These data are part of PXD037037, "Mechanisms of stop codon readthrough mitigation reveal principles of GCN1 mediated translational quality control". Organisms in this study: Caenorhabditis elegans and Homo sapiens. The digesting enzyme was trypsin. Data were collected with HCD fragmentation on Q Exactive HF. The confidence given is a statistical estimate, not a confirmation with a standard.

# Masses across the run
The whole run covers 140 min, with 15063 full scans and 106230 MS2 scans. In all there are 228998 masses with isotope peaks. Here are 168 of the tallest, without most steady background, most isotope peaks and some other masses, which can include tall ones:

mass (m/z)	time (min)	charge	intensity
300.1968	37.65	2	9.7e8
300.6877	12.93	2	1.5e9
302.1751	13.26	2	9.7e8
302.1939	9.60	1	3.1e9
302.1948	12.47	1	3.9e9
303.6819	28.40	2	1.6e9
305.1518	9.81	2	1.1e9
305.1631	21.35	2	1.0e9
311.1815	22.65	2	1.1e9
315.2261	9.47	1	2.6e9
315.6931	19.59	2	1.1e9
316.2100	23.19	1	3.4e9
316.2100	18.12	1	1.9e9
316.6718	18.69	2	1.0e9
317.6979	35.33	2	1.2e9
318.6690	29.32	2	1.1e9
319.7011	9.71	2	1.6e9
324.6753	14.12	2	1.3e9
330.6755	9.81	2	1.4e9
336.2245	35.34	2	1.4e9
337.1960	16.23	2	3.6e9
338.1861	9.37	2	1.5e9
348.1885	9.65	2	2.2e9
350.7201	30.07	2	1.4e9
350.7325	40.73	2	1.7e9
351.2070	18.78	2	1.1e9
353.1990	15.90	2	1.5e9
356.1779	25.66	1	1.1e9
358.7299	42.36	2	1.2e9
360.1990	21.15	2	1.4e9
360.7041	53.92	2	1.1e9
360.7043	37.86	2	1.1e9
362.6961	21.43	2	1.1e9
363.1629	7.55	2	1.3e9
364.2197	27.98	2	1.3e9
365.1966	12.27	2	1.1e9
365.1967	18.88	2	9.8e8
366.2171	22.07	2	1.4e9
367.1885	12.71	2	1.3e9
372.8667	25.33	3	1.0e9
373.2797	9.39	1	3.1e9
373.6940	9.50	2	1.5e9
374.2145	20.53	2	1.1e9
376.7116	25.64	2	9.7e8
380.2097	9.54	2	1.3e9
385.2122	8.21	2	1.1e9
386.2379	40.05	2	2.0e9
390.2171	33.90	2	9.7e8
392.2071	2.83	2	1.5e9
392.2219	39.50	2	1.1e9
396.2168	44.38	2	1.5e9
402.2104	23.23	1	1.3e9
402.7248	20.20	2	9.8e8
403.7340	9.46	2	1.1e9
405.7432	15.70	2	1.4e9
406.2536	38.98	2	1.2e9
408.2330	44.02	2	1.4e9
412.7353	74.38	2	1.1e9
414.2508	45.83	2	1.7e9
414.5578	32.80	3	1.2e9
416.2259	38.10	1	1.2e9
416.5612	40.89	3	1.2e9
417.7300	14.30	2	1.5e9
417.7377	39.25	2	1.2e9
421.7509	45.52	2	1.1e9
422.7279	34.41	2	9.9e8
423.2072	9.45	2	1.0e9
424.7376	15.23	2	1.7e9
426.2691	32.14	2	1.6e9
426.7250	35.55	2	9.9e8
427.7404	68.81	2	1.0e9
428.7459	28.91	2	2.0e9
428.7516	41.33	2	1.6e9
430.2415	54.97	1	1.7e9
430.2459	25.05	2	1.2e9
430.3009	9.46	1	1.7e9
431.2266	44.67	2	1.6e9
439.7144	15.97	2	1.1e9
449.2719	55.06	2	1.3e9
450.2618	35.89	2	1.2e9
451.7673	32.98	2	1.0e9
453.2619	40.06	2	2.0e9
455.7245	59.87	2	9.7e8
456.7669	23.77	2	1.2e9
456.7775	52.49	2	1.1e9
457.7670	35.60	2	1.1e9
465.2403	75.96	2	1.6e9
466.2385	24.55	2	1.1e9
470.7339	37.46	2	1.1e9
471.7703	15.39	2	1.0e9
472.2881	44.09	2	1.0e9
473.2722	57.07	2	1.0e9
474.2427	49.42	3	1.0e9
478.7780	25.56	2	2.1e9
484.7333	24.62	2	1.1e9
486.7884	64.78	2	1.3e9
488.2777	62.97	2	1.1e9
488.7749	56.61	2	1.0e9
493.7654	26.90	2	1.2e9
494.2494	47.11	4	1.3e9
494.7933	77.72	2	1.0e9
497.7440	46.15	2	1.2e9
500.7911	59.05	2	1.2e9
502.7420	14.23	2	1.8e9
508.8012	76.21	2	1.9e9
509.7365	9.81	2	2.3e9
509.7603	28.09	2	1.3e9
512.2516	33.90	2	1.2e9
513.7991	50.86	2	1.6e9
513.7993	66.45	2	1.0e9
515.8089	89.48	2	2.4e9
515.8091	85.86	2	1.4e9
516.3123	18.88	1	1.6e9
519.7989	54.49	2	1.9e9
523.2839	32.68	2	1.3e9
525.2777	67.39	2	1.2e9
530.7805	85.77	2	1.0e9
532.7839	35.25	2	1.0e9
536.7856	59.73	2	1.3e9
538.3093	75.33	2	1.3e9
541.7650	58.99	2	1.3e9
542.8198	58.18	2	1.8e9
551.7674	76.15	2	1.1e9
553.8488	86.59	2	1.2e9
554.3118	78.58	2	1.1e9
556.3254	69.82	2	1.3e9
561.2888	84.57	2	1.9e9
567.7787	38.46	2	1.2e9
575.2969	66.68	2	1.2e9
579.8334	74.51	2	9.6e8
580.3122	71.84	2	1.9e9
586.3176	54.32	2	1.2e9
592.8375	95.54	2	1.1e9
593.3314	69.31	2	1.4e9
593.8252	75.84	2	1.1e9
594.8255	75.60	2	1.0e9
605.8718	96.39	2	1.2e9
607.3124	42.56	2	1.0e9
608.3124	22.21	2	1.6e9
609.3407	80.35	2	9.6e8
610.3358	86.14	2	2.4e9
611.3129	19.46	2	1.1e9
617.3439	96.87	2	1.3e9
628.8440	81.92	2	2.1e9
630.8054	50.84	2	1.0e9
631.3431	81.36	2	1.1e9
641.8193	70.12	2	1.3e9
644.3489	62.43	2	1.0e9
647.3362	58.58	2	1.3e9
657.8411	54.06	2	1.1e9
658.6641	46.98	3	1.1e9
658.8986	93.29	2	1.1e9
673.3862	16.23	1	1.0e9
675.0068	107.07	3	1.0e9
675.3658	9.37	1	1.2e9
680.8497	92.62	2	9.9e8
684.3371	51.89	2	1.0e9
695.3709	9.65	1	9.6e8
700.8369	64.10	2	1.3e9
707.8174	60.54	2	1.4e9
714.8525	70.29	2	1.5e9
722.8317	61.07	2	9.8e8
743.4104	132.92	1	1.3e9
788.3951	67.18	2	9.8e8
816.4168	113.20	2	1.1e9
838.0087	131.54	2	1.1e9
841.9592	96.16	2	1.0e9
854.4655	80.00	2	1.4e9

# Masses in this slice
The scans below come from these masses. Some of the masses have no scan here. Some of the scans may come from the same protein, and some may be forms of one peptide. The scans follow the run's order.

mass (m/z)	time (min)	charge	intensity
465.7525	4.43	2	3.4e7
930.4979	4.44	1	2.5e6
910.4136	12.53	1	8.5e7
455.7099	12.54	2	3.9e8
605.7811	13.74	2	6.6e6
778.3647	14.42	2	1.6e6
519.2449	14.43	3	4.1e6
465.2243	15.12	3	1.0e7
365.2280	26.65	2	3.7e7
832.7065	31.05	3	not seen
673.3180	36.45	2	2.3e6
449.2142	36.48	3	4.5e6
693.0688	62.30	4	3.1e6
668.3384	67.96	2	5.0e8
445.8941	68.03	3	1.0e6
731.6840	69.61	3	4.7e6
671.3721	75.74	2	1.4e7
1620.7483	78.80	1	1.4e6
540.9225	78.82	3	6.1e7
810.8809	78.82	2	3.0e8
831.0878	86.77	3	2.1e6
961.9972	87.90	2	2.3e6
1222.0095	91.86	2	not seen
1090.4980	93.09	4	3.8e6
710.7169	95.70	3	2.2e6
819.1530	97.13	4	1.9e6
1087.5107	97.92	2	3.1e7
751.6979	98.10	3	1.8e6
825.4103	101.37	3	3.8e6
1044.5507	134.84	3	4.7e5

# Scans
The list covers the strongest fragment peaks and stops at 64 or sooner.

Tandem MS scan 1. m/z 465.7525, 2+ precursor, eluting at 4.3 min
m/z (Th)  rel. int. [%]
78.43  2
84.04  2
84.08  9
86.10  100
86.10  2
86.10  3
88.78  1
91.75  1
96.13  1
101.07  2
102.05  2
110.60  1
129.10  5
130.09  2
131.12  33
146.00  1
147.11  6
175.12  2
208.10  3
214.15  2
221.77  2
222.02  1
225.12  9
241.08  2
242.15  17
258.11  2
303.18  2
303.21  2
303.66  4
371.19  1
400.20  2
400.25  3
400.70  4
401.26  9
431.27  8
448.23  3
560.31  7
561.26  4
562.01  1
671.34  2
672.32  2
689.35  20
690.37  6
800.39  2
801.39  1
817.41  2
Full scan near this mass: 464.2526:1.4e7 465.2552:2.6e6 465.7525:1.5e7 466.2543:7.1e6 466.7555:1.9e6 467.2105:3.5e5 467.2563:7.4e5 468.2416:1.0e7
Best candidate: LQEEQRK
Chance of being right: 0.98
Source protein: Large ribosomal subunit protein mL52 (MRPL52, Q86TS9, Homo sapiens) (or a close relative)
Fragment ions: 147.11 y1 | 303.21 y2 | 431.27 y3 | 560.31 y4 | 689.35 y5 | 817.41 y6 | 242.15 b2 | 371.19 b3 | 129.10 y1-H2O | 130.09 y1-NH3 | 671.34 y5-H2O | 672.32 y5-NH3 | 800.39 y6-NH3 | 400.20 y6-H2O²⁺ | 400.70 y6-NH3²⁺ | 225.12 b2-NH3 | 214.15 a2 | 258.11 QE internal | 84.04 imm. E-H2O | 84.08 imm. K-NH3 | 86.10 imm. L/I | 101.07 imm. Q | 102.05 imm. E

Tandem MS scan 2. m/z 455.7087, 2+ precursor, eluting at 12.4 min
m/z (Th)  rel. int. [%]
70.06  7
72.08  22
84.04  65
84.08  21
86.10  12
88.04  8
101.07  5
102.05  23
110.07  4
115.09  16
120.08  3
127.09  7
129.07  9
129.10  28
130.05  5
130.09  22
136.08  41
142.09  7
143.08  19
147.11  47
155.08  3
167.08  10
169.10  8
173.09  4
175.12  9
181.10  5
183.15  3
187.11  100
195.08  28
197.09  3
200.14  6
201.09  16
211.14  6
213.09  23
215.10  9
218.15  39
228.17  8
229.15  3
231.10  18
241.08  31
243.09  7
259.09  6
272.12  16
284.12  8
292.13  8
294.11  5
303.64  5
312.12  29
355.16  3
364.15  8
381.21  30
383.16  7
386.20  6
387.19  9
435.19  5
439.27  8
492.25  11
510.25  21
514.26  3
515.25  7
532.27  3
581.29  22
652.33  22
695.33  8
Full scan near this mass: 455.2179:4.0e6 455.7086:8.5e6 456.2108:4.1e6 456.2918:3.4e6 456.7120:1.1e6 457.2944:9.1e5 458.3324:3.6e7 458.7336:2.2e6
Best candidate: EEAAEYAK
Chance of being right: 0.99
Source protein: Small ribosomal subunit protein eS6 (RPS6, P62753, Homo sapiens)
Fragment ions: 147.11 y1 | 218.15 y2 | 381.21 y3 | 510.25 y4 | 581.29 y5 | 652.33 y6 | 259.09 b2 | 129.10 y1-H2O | 130.09 y1-NH3 | 200.14 y2-H2O | 492.25 y4-H2O | 241.08 b2-H2O | 312.12 b3-H2O | 383.16 b4-H2O | 102.05 a1 | 231.10 a2 | 272.12 EAA internal | 364.15 AEY internal | 435.19 AAEY internal | 84.04 imm. E-H2O | 84.08 imm. K-NH3 | 136.08 imm. Y

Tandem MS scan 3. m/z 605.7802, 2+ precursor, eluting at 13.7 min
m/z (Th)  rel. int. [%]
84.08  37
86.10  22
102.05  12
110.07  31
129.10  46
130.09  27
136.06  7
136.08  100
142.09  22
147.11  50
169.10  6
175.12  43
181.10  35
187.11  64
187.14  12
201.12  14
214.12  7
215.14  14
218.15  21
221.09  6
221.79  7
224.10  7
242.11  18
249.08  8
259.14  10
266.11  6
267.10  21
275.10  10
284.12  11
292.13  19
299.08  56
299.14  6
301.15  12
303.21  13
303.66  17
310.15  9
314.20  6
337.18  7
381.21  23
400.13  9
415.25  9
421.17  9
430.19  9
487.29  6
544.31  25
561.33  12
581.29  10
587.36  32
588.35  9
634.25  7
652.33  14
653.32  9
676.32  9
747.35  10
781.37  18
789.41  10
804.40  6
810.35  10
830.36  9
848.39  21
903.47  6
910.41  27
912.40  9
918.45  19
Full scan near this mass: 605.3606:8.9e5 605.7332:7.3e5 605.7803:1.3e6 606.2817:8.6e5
Compared with scan 2, the neutral mass is about 300.14 Da heavier. Recurring here: scan 2's y1, y2, y3, y5 and y6.
Best candidate: NK[Carboxymethyl]EEAAEYAK
Chance of being right: 0.75
Not ruled out: anything else (confidence 0.25)
Source protein: Small ribosomal subunit protein eS6 (RPS6, P62753, Homo sapiens), if the peptide is right
Fragment ions: 147.11 y1 | 218.15 y2 | 381.21 y3 | 581.29 y5 | 652.33 y6 | 781.37 y7 | 910.41 y8 | 301.15 b2 | 430.19 b3 | 129.10 y1-H2O | 130.09 y1-NH3 | 201.12 y2-NH3 | 284.12 b2-NH3 | 84.08 imm. K-NH3 | 102.05 imm. E | 136.08 imm. Y

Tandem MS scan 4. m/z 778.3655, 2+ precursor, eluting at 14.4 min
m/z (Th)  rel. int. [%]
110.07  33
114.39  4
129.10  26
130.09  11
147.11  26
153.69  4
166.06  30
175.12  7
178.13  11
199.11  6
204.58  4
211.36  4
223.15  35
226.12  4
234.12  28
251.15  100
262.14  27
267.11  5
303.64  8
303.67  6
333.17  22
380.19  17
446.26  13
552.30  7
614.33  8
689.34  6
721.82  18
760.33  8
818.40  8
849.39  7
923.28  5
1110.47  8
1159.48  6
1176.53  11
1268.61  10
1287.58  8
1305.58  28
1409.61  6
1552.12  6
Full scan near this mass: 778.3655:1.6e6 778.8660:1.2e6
Best candidate: LHEDDKEQDIADK
Chance of being right: 0.99
Source protein: Solute carrier family 12 member 2 (SLC12A2, P55011, Homo sapiens)
Fragment ions: 147.11 y1 | 262.14 y2 | 333.17 y3 | 446.26 y4 | 689.34 y6 | 1176.53 y10 | 1305.58 y11 | 721.82 y12²⁺ | 251.15 b2 | 380.19 b3 | 1110.47 b9 | 1409.61 b12 | 129.10 y1-H2O | 130.09 y1-NH3 | 1287.58 y11-H2O | 223.15 a2 | 267.11 HE internal | 110.07 imm. H

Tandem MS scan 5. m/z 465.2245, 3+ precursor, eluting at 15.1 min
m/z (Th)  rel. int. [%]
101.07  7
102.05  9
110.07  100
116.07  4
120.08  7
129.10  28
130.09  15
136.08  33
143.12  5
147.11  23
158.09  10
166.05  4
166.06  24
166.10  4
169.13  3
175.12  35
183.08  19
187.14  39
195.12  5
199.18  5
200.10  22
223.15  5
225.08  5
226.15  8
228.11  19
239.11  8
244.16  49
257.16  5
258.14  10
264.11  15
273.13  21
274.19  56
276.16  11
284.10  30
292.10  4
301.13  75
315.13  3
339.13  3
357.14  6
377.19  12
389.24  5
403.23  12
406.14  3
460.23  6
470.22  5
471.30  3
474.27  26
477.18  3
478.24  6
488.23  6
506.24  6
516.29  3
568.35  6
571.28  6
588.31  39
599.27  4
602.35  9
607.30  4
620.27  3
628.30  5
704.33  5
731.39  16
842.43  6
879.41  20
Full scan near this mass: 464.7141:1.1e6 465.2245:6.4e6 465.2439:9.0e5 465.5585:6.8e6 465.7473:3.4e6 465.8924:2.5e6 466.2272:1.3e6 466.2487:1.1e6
Best candidate: YHTIN[Ammonia-loss]GHNAEVR
Chance of being right: 0.70
Not ruled out: anything else (confidence 0.30)
Source protein: Heterogeneous nuclear ribonucleoproteins A2/B1 (HNRNPA2B1, P22626, Homo sapiens), if the peptide is right
Fragment ions: 175.12 y1 | 274.19 y2 | 403.23 y3 | 474.27 y4 | 588.31 y5 | 879.41 y8 | 301.13 b2 | 158.09 y1-NH3 | 257.16 y2-NH3 | 571.28 y5-NH3 | 273.13 a2 | 239.11 HT internal | 292.10 N[Ammonia-loss]GH internal | 315.13 NAE internal | 102.05 imm. E | 110.07 imm. H | 136.08 imm. Y

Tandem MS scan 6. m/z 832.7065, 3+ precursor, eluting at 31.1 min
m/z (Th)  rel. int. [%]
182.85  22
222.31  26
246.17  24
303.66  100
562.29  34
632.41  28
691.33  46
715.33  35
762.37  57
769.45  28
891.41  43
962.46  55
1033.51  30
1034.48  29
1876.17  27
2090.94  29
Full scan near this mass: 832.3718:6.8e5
Best candidate: ARSEAAEAGNGAETM[Oxidation]AAEAESAQTR as its M+1 isotope
Chance of being right: 0.85
Not ruled out: ARSEAAEAGN[Deamidated]GAETM[Oxidation]AAEAESAQTR (confidence 0.05)
Source protein: A-kinase anchor protein 8 (AKAP8, O43823, Homo sapiens)
Fragment ions (top candidate): 562.29 y5 | 691.33 y6 | 762.37 y7 | 891.41 y8 | 962.46 y9 | 1033.51 y10 | 715.33 b7

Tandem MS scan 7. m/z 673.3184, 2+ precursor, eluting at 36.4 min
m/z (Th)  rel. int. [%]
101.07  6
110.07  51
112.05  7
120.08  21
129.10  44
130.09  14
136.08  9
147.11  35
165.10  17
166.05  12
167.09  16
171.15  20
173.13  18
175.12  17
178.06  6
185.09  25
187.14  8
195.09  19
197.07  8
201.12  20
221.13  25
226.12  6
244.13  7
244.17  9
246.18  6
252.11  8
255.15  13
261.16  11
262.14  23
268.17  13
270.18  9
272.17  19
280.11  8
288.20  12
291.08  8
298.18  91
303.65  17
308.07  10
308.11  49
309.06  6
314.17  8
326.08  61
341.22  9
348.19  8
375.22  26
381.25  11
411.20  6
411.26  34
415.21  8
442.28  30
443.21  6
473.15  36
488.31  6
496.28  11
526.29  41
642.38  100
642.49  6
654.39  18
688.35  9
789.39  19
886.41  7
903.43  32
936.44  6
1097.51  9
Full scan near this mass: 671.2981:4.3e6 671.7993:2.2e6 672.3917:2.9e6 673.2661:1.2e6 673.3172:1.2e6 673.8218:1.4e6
Best candidate: TFGHNTMDAVPR
Chance of being right: 0.99
Source protein: Solute carrier family 12 member 2 (SLC12A2, P55011, Homo sapiens)
Fragment ions: 175.12 y1 | 272.17 y2 | 442.28 y4 | 688.35 y6 | 789.39 y7 | 903.43 y8 | 1097.51 y10 | 443.21 b4 | 255.15 y2-NH3 | 886.41 y8-NH3 | 221.13 a2 | 415.21 a4 | 268.17 AVP internal | 110.07 imm. H | 120.08 imm. F

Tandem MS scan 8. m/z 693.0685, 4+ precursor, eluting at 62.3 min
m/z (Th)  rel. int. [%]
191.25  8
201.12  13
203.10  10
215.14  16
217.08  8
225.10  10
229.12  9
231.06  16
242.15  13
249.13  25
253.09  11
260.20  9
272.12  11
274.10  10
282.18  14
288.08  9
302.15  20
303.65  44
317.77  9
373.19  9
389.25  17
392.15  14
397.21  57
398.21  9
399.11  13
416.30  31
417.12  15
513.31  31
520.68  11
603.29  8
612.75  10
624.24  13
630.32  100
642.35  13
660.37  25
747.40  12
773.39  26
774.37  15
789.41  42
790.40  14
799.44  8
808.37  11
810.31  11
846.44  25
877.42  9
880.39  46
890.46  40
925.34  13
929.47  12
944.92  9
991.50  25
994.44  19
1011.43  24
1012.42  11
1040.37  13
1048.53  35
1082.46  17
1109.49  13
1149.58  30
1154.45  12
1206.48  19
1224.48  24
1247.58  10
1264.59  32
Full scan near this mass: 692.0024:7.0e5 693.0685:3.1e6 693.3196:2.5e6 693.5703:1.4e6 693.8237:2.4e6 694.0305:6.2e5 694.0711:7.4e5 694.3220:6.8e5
Best candidate: DN[Deamidated]GEFSHHDLAPALDTGTTEEDRLK
Chance of being right: 0.95
Source protein: Nuclear pore complex protein Nup107 (NUP107, P57740, Homo sapiens)
Fragment ions: 260.20 y2 | 416.30 y3 | 660.37 y5 | 789.41 y6 | 890.46 y7 | 991.50 y8 | 1048.53 y9 | 1149.58 y10 | 1264.59 y11 | 773.39 y14²⁺ | 231.06 b2 | 288.08 b3 | 417.12 b4 | 925.34 b8 | 1040.37 b9 | 520.68 b9²⁺ | 1224.48 b11 | 612.75 b11²⁺ | 513.31 y4-H2O | 642.35 y5-H2O | 1247.58 y11-NH3 | 399.11 b4-H2O | 1206.48 b11-H2O | 201.12 DL-CO internal | 203.10 TT internal | 217.08 DT internal | 225.10 SH internal | 229.12 DL internal | 253.09 HD internal | 274.10 DTG internal | 282.18 LAP internal | 397.21 DLAP internal

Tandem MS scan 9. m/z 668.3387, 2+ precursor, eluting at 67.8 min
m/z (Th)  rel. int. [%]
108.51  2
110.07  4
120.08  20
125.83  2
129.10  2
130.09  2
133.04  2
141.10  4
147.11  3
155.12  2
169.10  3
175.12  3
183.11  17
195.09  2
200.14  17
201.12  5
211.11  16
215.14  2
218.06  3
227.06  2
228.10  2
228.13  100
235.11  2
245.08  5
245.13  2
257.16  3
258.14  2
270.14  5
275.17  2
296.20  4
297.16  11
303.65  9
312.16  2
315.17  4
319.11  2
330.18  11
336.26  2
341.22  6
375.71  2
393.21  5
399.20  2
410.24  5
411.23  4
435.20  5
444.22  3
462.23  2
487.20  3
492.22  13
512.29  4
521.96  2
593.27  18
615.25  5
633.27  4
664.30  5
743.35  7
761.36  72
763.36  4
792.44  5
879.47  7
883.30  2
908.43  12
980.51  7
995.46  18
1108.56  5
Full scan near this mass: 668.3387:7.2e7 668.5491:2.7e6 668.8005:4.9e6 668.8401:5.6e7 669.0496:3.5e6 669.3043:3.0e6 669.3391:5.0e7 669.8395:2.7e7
Best candidate: LNISFPATGC[Carbamidomethyl]QK
Chance of being right: 0.99
Source protein: Small ribosomal subunit protein eS6 (RPS6, P62753, Homo sapiens)
Fragment ions: 147.11 y1 | 275.17 y2 | 435.20 y3 | 492.22 y4 | 593.27 y5 | 664.30 y6 | 761.36 y7 | 908.43 y8 | 995.46 y9 | 228.13 b2 | 341.22 b3 | 129.10 y1-H2O | 130.09 y1-NH3 | 257.16 y2-H2O | 258.14 y2-NH3 | 743.35 y7-H2O | 211.11 b2-NH3 | 410.24 b4-H2O | 411.23 b4-NH3 | 200.14 a2 | 141.10 PA-CO internal | 169.10 PA internal | 183.11 IS-H2O internal | 201.12 IS internal | 218.06 GC[Carbamidomethyl] internal | 235.11 SF internal | 245.13 FP internal | 270.14 PAT internal | 297.16 NIS-H2O internal | 315.17 NIS internal | 319.11 TGC[Carbamidomethyl] internal | 462.23 NISF internal | 487.20 PATGC[Carbamidomethyl] internal | 615.25 PATGC[Carbamidomethyl]Q internal | 120.08 imm. F | 133.04 imm. C(cam)

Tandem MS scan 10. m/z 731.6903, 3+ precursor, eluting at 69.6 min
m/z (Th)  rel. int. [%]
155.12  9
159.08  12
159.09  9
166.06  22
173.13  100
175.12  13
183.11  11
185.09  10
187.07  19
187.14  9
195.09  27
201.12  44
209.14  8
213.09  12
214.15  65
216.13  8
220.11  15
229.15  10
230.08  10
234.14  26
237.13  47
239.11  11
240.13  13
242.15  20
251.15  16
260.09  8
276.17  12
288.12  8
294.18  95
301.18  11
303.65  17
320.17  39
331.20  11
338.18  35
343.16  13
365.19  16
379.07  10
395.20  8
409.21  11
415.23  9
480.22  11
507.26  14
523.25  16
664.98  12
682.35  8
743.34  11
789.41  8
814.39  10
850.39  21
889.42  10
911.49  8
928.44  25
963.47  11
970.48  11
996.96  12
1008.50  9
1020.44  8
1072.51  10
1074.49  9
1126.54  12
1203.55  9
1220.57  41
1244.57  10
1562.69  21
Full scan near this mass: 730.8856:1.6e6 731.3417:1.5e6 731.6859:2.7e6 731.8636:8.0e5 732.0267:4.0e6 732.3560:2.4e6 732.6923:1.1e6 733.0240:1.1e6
Best candidate: SLHGGIDQYDRDSIINDFK
Chance of being right: 0.85
Not ruled out: anything else (confidence 0.15)
Source protein: Probable ATP-dependent RNA helicase DDX46 (DDX46, Q7L014, Homo sapiens)
Fragment ions: 294.18 y2 | 409.21 y3 | 523.25 y4 | 928.44 y16²⁺ | 996.96 y17²⁺ | 664.98 y17³⁺ | 201.12 b2 | 338.18 b3 | 395.20 b4 | 276.17 y2-H2O | 183.11 b2-H2O | 320.17 b3-H2O | 173.13 a2 | 343.16 IND internal

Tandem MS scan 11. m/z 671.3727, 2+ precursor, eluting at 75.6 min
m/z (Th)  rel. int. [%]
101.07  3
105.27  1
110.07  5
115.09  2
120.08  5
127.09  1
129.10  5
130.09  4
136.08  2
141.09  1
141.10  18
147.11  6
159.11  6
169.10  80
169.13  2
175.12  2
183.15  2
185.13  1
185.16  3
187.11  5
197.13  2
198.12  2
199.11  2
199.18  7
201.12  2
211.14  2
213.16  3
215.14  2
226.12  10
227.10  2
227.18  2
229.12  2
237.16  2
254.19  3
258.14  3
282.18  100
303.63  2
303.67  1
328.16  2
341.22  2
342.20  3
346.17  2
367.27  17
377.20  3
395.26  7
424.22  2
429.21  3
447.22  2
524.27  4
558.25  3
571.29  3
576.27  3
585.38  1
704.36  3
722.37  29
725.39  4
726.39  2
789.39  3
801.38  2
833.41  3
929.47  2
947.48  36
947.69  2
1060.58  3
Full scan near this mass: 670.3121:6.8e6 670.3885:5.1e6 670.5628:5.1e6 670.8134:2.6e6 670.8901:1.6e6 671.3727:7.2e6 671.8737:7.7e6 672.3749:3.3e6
Best candidate: PALIPQPTFTEK
Chance of being right: 0.99
Source protein: Nuclear pore complex protein Nup107 (NUP107, P57740, Homo sapiens)
Fragment ions: 147.11 y1 | 377.20 y3 | 524.27 y4 | 722.37 y6 | 947.48 y8 | 169.10 b2 | 282.18 b3 | 395.26 b4 | 129.10 y1-H2O | 130.09 y1-NH3 | 258.14 y2-H2O | 704.36 y6-H2O | 929.47 y8-H2O | 141.10 a2 | 254.19 a3 | 367.27 a4 | 183.15 IP-CO internal | 185.13 AL internal | 198.12 PQ-CO internal | 199.11 PT internal | 199.18 LI-CO internal | 211.14 IP internal | 226.12 PQ internal | 227.18 LI internal | 328.16 PTF-H2O internal | 346.17 PTF internal | 424.22 PQPT internal | 447.22 PTFT internal | 571.29 PQPTF internal | 576.27 PTFTE internal | 101.07 imm. Q | 120.08 imm. F

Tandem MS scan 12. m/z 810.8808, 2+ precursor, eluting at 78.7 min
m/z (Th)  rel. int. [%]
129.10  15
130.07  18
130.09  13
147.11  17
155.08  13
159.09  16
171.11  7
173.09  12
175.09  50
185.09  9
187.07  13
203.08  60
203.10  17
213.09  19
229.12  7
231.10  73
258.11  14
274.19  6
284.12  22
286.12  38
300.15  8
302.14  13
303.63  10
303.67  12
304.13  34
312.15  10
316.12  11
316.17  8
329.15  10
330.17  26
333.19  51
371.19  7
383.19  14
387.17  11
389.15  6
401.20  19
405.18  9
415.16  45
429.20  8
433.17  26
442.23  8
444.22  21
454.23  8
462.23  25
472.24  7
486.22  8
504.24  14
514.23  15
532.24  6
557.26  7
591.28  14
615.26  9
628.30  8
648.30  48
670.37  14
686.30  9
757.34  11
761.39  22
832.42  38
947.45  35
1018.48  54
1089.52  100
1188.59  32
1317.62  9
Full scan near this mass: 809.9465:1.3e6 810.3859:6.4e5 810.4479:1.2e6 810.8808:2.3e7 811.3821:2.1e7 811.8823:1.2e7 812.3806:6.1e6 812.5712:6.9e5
Best candidate: MATEVAADALGEEWK
Chance of being right: 0.99
Source protein: Small ribosomal subunit protein eS6 (RPS6, P62753, Homo sapiens)
Fragment ions: 147.11 y1 | 333.19 y2 | 462.23 y3 | 591.28 y4 | 648.30 y5 | 761.39 y6 | 832.42 y7 | 947.45 y8 | 1018.48 y9 | 1089.52 y10 | 1188.59 y11 | 1317.62 y12 | 203.08 b2 | 304.13 b3 | 433.17 b4 | 532.24 b5 | 129.10 y1-H2O | 130.09 y1-NH3 | 316.17 y2-NH3 | 444.22 y3-H2O | 286.12 b3-H2O | 415.16 b4-H2O | 514.23 b5-H2O | 175.09 a2 | 405.18 a4 | 504.24 a5 | 155.08 AT-H2O internal | 171.11 VA internal | 173.09 AT internal | 187.07 AD internal | 203.10 TE-CO internal | 213.09 TE-H2O internal | 229.12 EV internal | 231.10 TE internal | 258.11 AAD internal | 284.12 ATE-H2O internal | 300.15 EVA internal | 302.14 ATE internal | 312.15 TEV-H2O internal | 329.15 AADA internal | 330.17 TEV internal | 371.19 EVAA internal | 401.20 ATEV internal | 429.20 LGEE internal | 159.09 imm. W

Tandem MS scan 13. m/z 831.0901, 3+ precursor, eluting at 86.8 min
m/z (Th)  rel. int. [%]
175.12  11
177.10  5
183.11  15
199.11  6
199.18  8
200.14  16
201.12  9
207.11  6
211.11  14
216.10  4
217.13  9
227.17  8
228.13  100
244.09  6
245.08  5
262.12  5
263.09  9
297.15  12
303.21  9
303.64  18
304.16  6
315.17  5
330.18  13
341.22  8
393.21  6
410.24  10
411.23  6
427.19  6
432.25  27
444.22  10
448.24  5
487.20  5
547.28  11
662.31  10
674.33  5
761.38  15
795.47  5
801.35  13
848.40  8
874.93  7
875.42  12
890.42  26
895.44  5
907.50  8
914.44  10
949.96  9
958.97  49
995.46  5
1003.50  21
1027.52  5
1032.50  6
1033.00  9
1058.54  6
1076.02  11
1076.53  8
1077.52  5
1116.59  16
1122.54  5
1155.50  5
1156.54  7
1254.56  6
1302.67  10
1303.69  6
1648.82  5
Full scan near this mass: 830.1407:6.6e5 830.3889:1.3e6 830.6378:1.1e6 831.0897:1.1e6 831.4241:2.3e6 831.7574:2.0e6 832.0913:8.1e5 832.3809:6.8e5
Best candidate: LNISFPATGC[Carbamidomethyl]QK[Carboxymethyl]LIEVDDERK
Chance of being right: 0.75
Not ruled out: anything else (confidence 0.25)
Source protein: Small ribosomal subunit protein eS6 (RPS6, P62753, Homo sapiens), if the peptide is right
Fragment ions: 303.21 y2 | 432.25 y3 | 547.28 y4 | 662.31 y5 | 761.38 y6 | 890.42 y7 | 1003.50 y8 | 1116.59 y9 | 1302.67 y10 | 874.93 y14²⁺ | 958.97 y16²⁺ | 1032.50 y17²⁺ | 1076.02 y18²⁺ | 228.13 b2 | 341.22 b3 | 949.96 y16-H2O²⁺ | 211.11 b2-NH3 | 410.24 b4-H2O | 411.23 b4-NH3 | 200.14 a2 | 183.11 IS-H2O internal | 199.18 LI-CO internal | 201.12 IS internal | 227.17 LI internal | 245.08 DE internal | 315.17 QK[Carboxymethyl] internal | 487.20 PATGC[Carbamidomethyl] internal | 1033.00 y17²⁺ isotope

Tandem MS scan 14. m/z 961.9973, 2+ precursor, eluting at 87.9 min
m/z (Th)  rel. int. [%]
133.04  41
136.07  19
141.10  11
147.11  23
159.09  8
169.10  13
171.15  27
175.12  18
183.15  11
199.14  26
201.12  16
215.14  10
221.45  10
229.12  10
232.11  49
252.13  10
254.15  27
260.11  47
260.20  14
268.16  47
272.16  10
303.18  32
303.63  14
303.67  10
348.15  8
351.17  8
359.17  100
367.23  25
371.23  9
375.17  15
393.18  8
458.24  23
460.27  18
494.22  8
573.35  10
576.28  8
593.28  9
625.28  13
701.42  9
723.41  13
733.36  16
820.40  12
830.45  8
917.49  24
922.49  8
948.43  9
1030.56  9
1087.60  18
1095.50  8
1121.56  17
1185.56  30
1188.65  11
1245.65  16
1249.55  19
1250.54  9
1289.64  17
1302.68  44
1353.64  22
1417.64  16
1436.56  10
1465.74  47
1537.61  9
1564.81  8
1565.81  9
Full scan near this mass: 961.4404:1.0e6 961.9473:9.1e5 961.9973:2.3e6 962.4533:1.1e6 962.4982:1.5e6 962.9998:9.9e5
Best candidate: VVC[Carbamidomethyl]VYGGTGISEQIAELK
Chance of being right: 0.99
Source protein: Probable ATP-dependent RNA helicase DDX46 (DDX46, Q7L014, Homo sapiens)
Fragment ions: 147.11 y1 | 260.20 y2 | 460.27 y4 | 573.35 y5 | 701.42 y6 | 830.45 y7 | 917.49 y8 | 1030.56 y9 | 1087.60 y10 | 1188.65 y11 | 1245.65 y12 | 1302.68 y13 | 1465.74 y14 | 1564.81 y15 | 199.14 b2 | 359.17 b3 | 458.24 b4 | 371.23 y3-H2O | 171.15 a2 | 133.04 imm. C(cam) | 136.07 imm. Y | 1565.81 y15 isotope

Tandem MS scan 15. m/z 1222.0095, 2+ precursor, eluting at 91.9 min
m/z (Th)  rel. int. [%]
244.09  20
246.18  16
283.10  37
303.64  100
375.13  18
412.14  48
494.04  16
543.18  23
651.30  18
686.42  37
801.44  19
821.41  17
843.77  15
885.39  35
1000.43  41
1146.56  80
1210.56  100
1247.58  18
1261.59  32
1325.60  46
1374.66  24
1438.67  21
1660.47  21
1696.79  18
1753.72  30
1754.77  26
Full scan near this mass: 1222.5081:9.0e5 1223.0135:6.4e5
Best candidate: EGNEMEGEELDPLDAYM[Oxidation]EEVK
Chance of being right: 0.90
Source protein: Probable ATP-dependent RNA helicase DDX46 (DDX46, Q7L014, Homo sapiens)
Fragment ions: 246.18 y2 | 651.30 y5 | 885.39 y7 | 1000.43 y8 | 1210.56 y10 | 1325.60 y11 | 1438.67 y12 | 1696.79 y14 | 821.41 y7-CH4SO | 1146.56 y10-CH4SO | 1261.59 y11-CH4SO | 283.10 b3-H2O | 412.14 b4-H2O | 543.18 b5-H2O | 244.09 NE internal | 375.13 NEM internal

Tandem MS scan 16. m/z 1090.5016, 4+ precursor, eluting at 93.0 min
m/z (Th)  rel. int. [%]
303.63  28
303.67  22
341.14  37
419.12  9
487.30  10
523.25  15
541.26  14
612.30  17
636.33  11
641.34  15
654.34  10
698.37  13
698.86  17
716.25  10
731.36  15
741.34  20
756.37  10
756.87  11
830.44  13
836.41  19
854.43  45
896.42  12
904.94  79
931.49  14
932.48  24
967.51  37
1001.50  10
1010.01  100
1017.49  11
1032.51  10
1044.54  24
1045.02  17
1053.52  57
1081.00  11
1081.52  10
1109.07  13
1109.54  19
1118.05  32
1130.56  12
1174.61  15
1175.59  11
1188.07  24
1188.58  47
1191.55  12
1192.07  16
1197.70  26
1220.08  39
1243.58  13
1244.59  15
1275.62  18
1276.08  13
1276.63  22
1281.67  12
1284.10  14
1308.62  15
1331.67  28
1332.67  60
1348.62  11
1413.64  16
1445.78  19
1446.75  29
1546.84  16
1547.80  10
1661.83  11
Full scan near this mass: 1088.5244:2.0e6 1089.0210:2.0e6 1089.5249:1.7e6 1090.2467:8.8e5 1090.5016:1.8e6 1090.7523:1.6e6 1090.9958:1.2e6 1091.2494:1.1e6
Best candidate: IPQDSIAEIYNQC[Carbamidomethyl]EEQGM[Oxidation]ESPLPAEDDNAIREHLC[Carbamidomethyl]IR as its M+2 isotope
Chance of being right: 0.85
Not ruled out: anything else (confidence 0.15)
Source protein: Nuclear pore complex protein Nup107 (NUP107, P57740, Homo sapiens)
Fragment ions: 698.37 y5 | 1281.67 y10 | 641.34 y10²⁺ | 698.86 y11²⁺ | 756.37 y12²⁺ | 904.94 y15²⁺ | 1010.01 y17²⁺ | 1053.52 y18²⁺ | 1118.05 y19²⁺ | 1191.55 y20²⁺ | 1220.08 y21²⁺ | 1284.10 y22²⁺ | 1348.62 y23²⁺ | 541.26 b5 | 654.34 b6 | 854.43 b8 | 967.51 b9 | 1130.56 b10 | 896.42 y15-NH3²⁺ | 1001.50 y17-NH3²⁺ | 1045.02 y18-NH3²⁺ | 1109.54 y19-NH3²⁺ | 1188.07 y21-CH4SO²⁺ | 523.25 b5-H2O | 636.33 b6-H2O | 836.41 b8-H2O | 341.14 PQD internal | 419.12 C[Carbamidomethyl]EE internal | 612.30 PQDSIA internal | 756.87 y12²⁺ isotope | 1188.58 y21-CH4SO²⁺ isotope

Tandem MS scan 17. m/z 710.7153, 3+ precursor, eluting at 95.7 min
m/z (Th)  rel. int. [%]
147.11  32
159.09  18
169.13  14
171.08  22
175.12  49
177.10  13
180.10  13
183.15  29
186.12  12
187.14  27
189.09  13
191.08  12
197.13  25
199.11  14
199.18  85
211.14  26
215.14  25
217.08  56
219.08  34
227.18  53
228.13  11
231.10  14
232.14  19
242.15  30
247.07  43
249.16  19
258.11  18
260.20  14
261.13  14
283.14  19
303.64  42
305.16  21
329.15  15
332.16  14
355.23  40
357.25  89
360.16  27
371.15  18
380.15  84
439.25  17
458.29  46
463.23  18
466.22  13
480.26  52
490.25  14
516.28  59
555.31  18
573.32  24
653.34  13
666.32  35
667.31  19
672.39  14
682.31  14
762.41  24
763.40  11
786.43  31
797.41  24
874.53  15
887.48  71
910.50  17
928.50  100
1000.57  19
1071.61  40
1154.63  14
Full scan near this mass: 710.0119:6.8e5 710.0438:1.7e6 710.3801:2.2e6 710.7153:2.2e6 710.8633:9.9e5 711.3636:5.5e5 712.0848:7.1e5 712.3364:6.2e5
Best candidate: no confident match

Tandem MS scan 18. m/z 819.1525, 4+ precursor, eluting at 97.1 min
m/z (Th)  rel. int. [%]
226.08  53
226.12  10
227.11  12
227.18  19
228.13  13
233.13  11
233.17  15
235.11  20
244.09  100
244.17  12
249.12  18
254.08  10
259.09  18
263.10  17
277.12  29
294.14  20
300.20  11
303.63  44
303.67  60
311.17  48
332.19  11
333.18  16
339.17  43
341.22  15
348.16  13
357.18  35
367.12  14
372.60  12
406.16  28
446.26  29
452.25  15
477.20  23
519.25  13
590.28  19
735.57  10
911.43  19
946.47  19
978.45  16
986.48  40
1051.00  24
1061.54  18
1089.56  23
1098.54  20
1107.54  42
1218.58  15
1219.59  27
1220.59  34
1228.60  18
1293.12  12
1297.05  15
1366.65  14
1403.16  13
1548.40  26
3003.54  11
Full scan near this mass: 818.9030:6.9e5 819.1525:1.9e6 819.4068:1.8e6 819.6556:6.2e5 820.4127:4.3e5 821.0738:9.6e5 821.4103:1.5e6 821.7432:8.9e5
Best candidate: ENIIAFEEIIEPYRLHEDDKEQDIADK as its M+1 isotope
Chance of being right: 0.90
Source protein: Solute carrier family 12 member 2 (SLC12A2, P55011, Homo sapiens)
Fragment ions: 333.18 y3 | 446.26 y4 | 946.47 y8 | 519.25 y13³⁺ | 986.48 y16²⁺ | 1051.00 y17²⁺ | 1107.54 y18²⁺ | 1228.60 y20²⁺ | 1293.12 y21²⁺ | 1366.65 y22²⁺ | 911.43 y22³⁺ | 244.09 b2 | 357.18 b3 | 1098.54 y18-H2O²⁺ | 226.08 b2-H2O | 339.17 b3-H2O | 452.25 b4-H2O | 1219.59 b20-NH3²⁺ | 227.18 II internal | 228.13 NI internal | 249.12 FE-CO internal | 259.09 EE internal | 277.12 FE internal | 332.19 IAF internal | 341.22 NII internal | 348.16 AFE internal | 406.16 FEE internal | 477.20 AFEE internal

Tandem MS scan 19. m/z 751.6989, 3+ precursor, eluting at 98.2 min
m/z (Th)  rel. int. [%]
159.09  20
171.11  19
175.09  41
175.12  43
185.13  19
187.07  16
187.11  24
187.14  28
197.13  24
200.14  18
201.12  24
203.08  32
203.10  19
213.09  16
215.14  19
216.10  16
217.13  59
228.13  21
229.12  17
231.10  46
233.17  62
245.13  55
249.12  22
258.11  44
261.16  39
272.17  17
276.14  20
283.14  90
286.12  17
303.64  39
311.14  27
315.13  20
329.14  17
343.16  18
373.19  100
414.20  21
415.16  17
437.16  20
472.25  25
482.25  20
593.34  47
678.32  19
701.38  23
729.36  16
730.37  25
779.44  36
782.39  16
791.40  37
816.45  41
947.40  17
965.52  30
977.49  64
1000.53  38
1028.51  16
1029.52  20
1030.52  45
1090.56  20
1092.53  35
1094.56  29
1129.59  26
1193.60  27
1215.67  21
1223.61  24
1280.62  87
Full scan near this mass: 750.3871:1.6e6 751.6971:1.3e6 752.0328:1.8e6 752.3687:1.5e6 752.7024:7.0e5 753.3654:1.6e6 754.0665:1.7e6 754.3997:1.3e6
Best candidate: MATEVAADALGEEWK[Carboxymethyl]GYVVR
Chance of being right: 0.40
Not ruled out: anything else (confidence 0.60)
Source protein: Small ribosomal subunit protein eS6 (RPS6, P62753, Homo sapiens), if the peptide is right
Fragment ions: 175.12 y1 | 593.34 y5 | 779.44 y6 | 965.52 y7 | 1094.56 y8 | 1223.61 y9 | 1280.62 y10 | 203.08 b2 | 286.12 b3-H2O | 415.16 b4-H2O | 175.09 a2 | 276.14 a3 | 258.11 AAD internal | 329.14 AADA internal | 159.09 imm. W

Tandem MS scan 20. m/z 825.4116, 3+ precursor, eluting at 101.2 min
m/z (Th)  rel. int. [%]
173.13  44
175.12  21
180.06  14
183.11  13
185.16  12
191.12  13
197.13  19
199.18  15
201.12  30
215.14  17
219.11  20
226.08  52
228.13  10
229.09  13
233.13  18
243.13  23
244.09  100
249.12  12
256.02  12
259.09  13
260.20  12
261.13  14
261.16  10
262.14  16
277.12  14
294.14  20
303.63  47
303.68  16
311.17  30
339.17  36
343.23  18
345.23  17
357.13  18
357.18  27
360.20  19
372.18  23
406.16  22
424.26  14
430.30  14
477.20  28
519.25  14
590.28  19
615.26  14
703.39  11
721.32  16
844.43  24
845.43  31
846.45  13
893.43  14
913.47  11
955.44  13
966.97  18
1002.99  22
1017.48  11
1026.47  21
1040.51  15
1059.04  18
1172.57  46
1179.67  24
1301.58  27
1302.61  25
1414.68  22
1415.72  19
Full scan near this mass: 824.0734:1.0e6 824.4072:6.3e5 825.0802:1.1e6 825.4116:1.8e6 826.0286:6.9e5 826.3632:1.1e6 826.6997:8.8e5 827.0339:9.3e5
Best candidate: ENIIAFEEIIEPYRLHEDDK as its M+1 isotope
Chance of being right: 0.90
Source protein: Solute carrier family 12 member 2 (SLC12A2, P55011, Homo sapiens)
Fragment ions: 262.14 y2 | 1172.57 y9 | 893.43 y14²⁺ | 966.97 y15²⁺ | 1059.04 y17²⁺ | 244.09 b2 | 357.18 b3 | 226.08 b2-H2O | 339.17 b3-H2O | 1040.51 b17-NH3²⁺ | 372.18 EEI internal | 477.20 AFEE internal | 519.25 FEEI internal

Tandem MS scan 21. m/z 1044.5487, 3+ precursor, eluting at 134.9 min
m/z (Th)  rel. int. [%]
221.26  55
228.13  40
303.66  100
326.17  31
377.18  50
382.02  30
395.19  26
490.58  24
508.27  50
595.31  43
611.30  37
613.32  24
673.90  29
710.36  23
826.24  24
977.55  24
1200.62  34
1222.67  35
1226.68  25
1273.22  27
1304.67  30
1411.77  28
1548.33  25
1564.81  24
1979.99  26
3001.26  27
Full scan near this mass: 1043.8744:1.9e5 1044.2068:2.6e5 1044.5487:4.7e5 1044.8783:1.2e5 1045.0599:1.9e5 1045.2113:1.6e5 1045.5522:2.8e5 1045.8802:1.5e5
Best candidate: not identified

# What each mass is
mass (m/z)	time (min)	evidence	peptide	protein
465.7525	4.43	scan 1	LQEEQRK	MRPL52 (or a close relative)
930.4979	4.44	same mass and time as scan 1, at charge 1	LQEEQRK	MRPL52 (or a close relative)
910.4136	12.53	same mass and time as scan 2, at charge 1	EEAAEYAK	RPS6
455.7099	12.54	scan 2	EEAAEYAK	RPS6
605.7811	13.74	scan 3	NK[Carboxymethyl]EEAAEYAK (uncertain)	RPS6, if the peptide is right
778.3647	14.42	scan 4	LHEDDKEQDIADK	SLC12A2
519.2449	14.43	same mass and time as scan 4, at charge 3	LHEDDKEQDIADK	SLC12A2
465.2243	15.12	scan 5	YHTIN[Ammonia-loss]GHNAEVR (uncertain)	HNRNPA2B1, if the peptide is right
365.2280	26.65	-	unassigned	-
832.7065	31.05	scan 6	ARSEAAEAGNGAETM[Oxidation]AAEAESAQTR as its M+1 isotope	AKAP8
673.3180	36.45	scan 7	TFGHNTMDAVPR	SLC12A2
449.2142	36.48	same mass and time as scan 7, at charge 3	TFGHNTMDAVPR	SLC12A2
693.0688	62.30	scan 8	DN[Deamidated]GEFSHHDLAPALDTGTTEEDRLK	NUP107
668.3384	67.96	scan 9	LNISFPATGC[Carbamidomethyl]QK	RPS6
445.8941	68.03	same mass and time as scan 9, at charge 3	LNISFPATGC[Carbamidomethyl]QK	RPS6
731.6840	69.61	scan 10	SLHGGIDQYDRDSIINDFK	DDX46
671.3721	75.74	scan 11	PALIPQPTFTEK	NUP107
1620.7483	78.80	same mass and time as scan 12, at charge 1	MATEVAADALGEEWK	RPS6
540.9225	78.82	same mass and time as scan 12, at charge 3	MATEVAADALGEEWK	RPS6
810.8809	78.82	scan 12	MATEVAADALGEEWK	RPS6
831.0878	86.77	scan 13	LNISFPATGC[Carbamidomethyl]QK[Carboxymethyl]LIEVDDERK (uncertain)	RPS6, if the peptide is right
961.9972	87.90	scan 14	VVC[Carbamidomethyl]VYGGTGISEQIAELK	DDX46
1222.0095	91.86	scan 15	EGNEMEGEELDPLDAYM[Oxidation]EEVK	DDX46
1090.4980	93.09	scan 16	IPQDSIAEIYNQC[Carbamidomethyl]EEQGM[Oxidation]ESPLPAEDDNAIREHLC[Carbamidomethyl]IR as its M+2 isotope	NUP107
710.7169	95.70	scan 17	unassigned	-
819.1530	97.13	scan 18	ENIIAFEEIIEPYRLHEDDKEQDIADK as its M+1 isotope	SLC12A2
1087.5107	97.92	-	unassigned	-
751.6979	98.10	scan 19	MATEVAADALGEEWK[Carboxymethyl]GYVVR (only a guess)	RPS6, if the peptide is right
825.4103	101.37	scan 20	ENIIAFEEIIEPYRLHEDDK as its M+1 isotope	SLC12A2
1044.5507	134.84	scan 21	unassigned	-

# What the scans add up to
- Scans 2, 9 and 12: 3 peptides of Small ribosomal subunit protein eS6 (RPS6, P62753, Homo sapiens). These scans cover residues 3-14, 32-46 and 204-211 of its 249 residues. Scans 3, 13 and 19 may belong here too.
- Scans 4, 7, 18 and 20: 4 peptides of Solute carrier family 12 member 2 (SLC12A2, P55011, Homo sapiens). These scans cover residues 212-223 and 1099-1125 of its 1212 residues.
- Scans 8, 11 and 16: 3 peptides of Nuclear pore complex protein Nup107 (NUP107, P57740, Homo sapiens). These scans cover residues 647-671, 715-751 and 774-785 of its 925 residues.
- Scans 10, 14 and 15: 3 peptides of Probable ATP-dependent RNA helicase DDX46 (DDX46, Q7L014, Homo sapiens). These scans cover residues 216-236, 476-493 and 648-666 of its 1031 residues.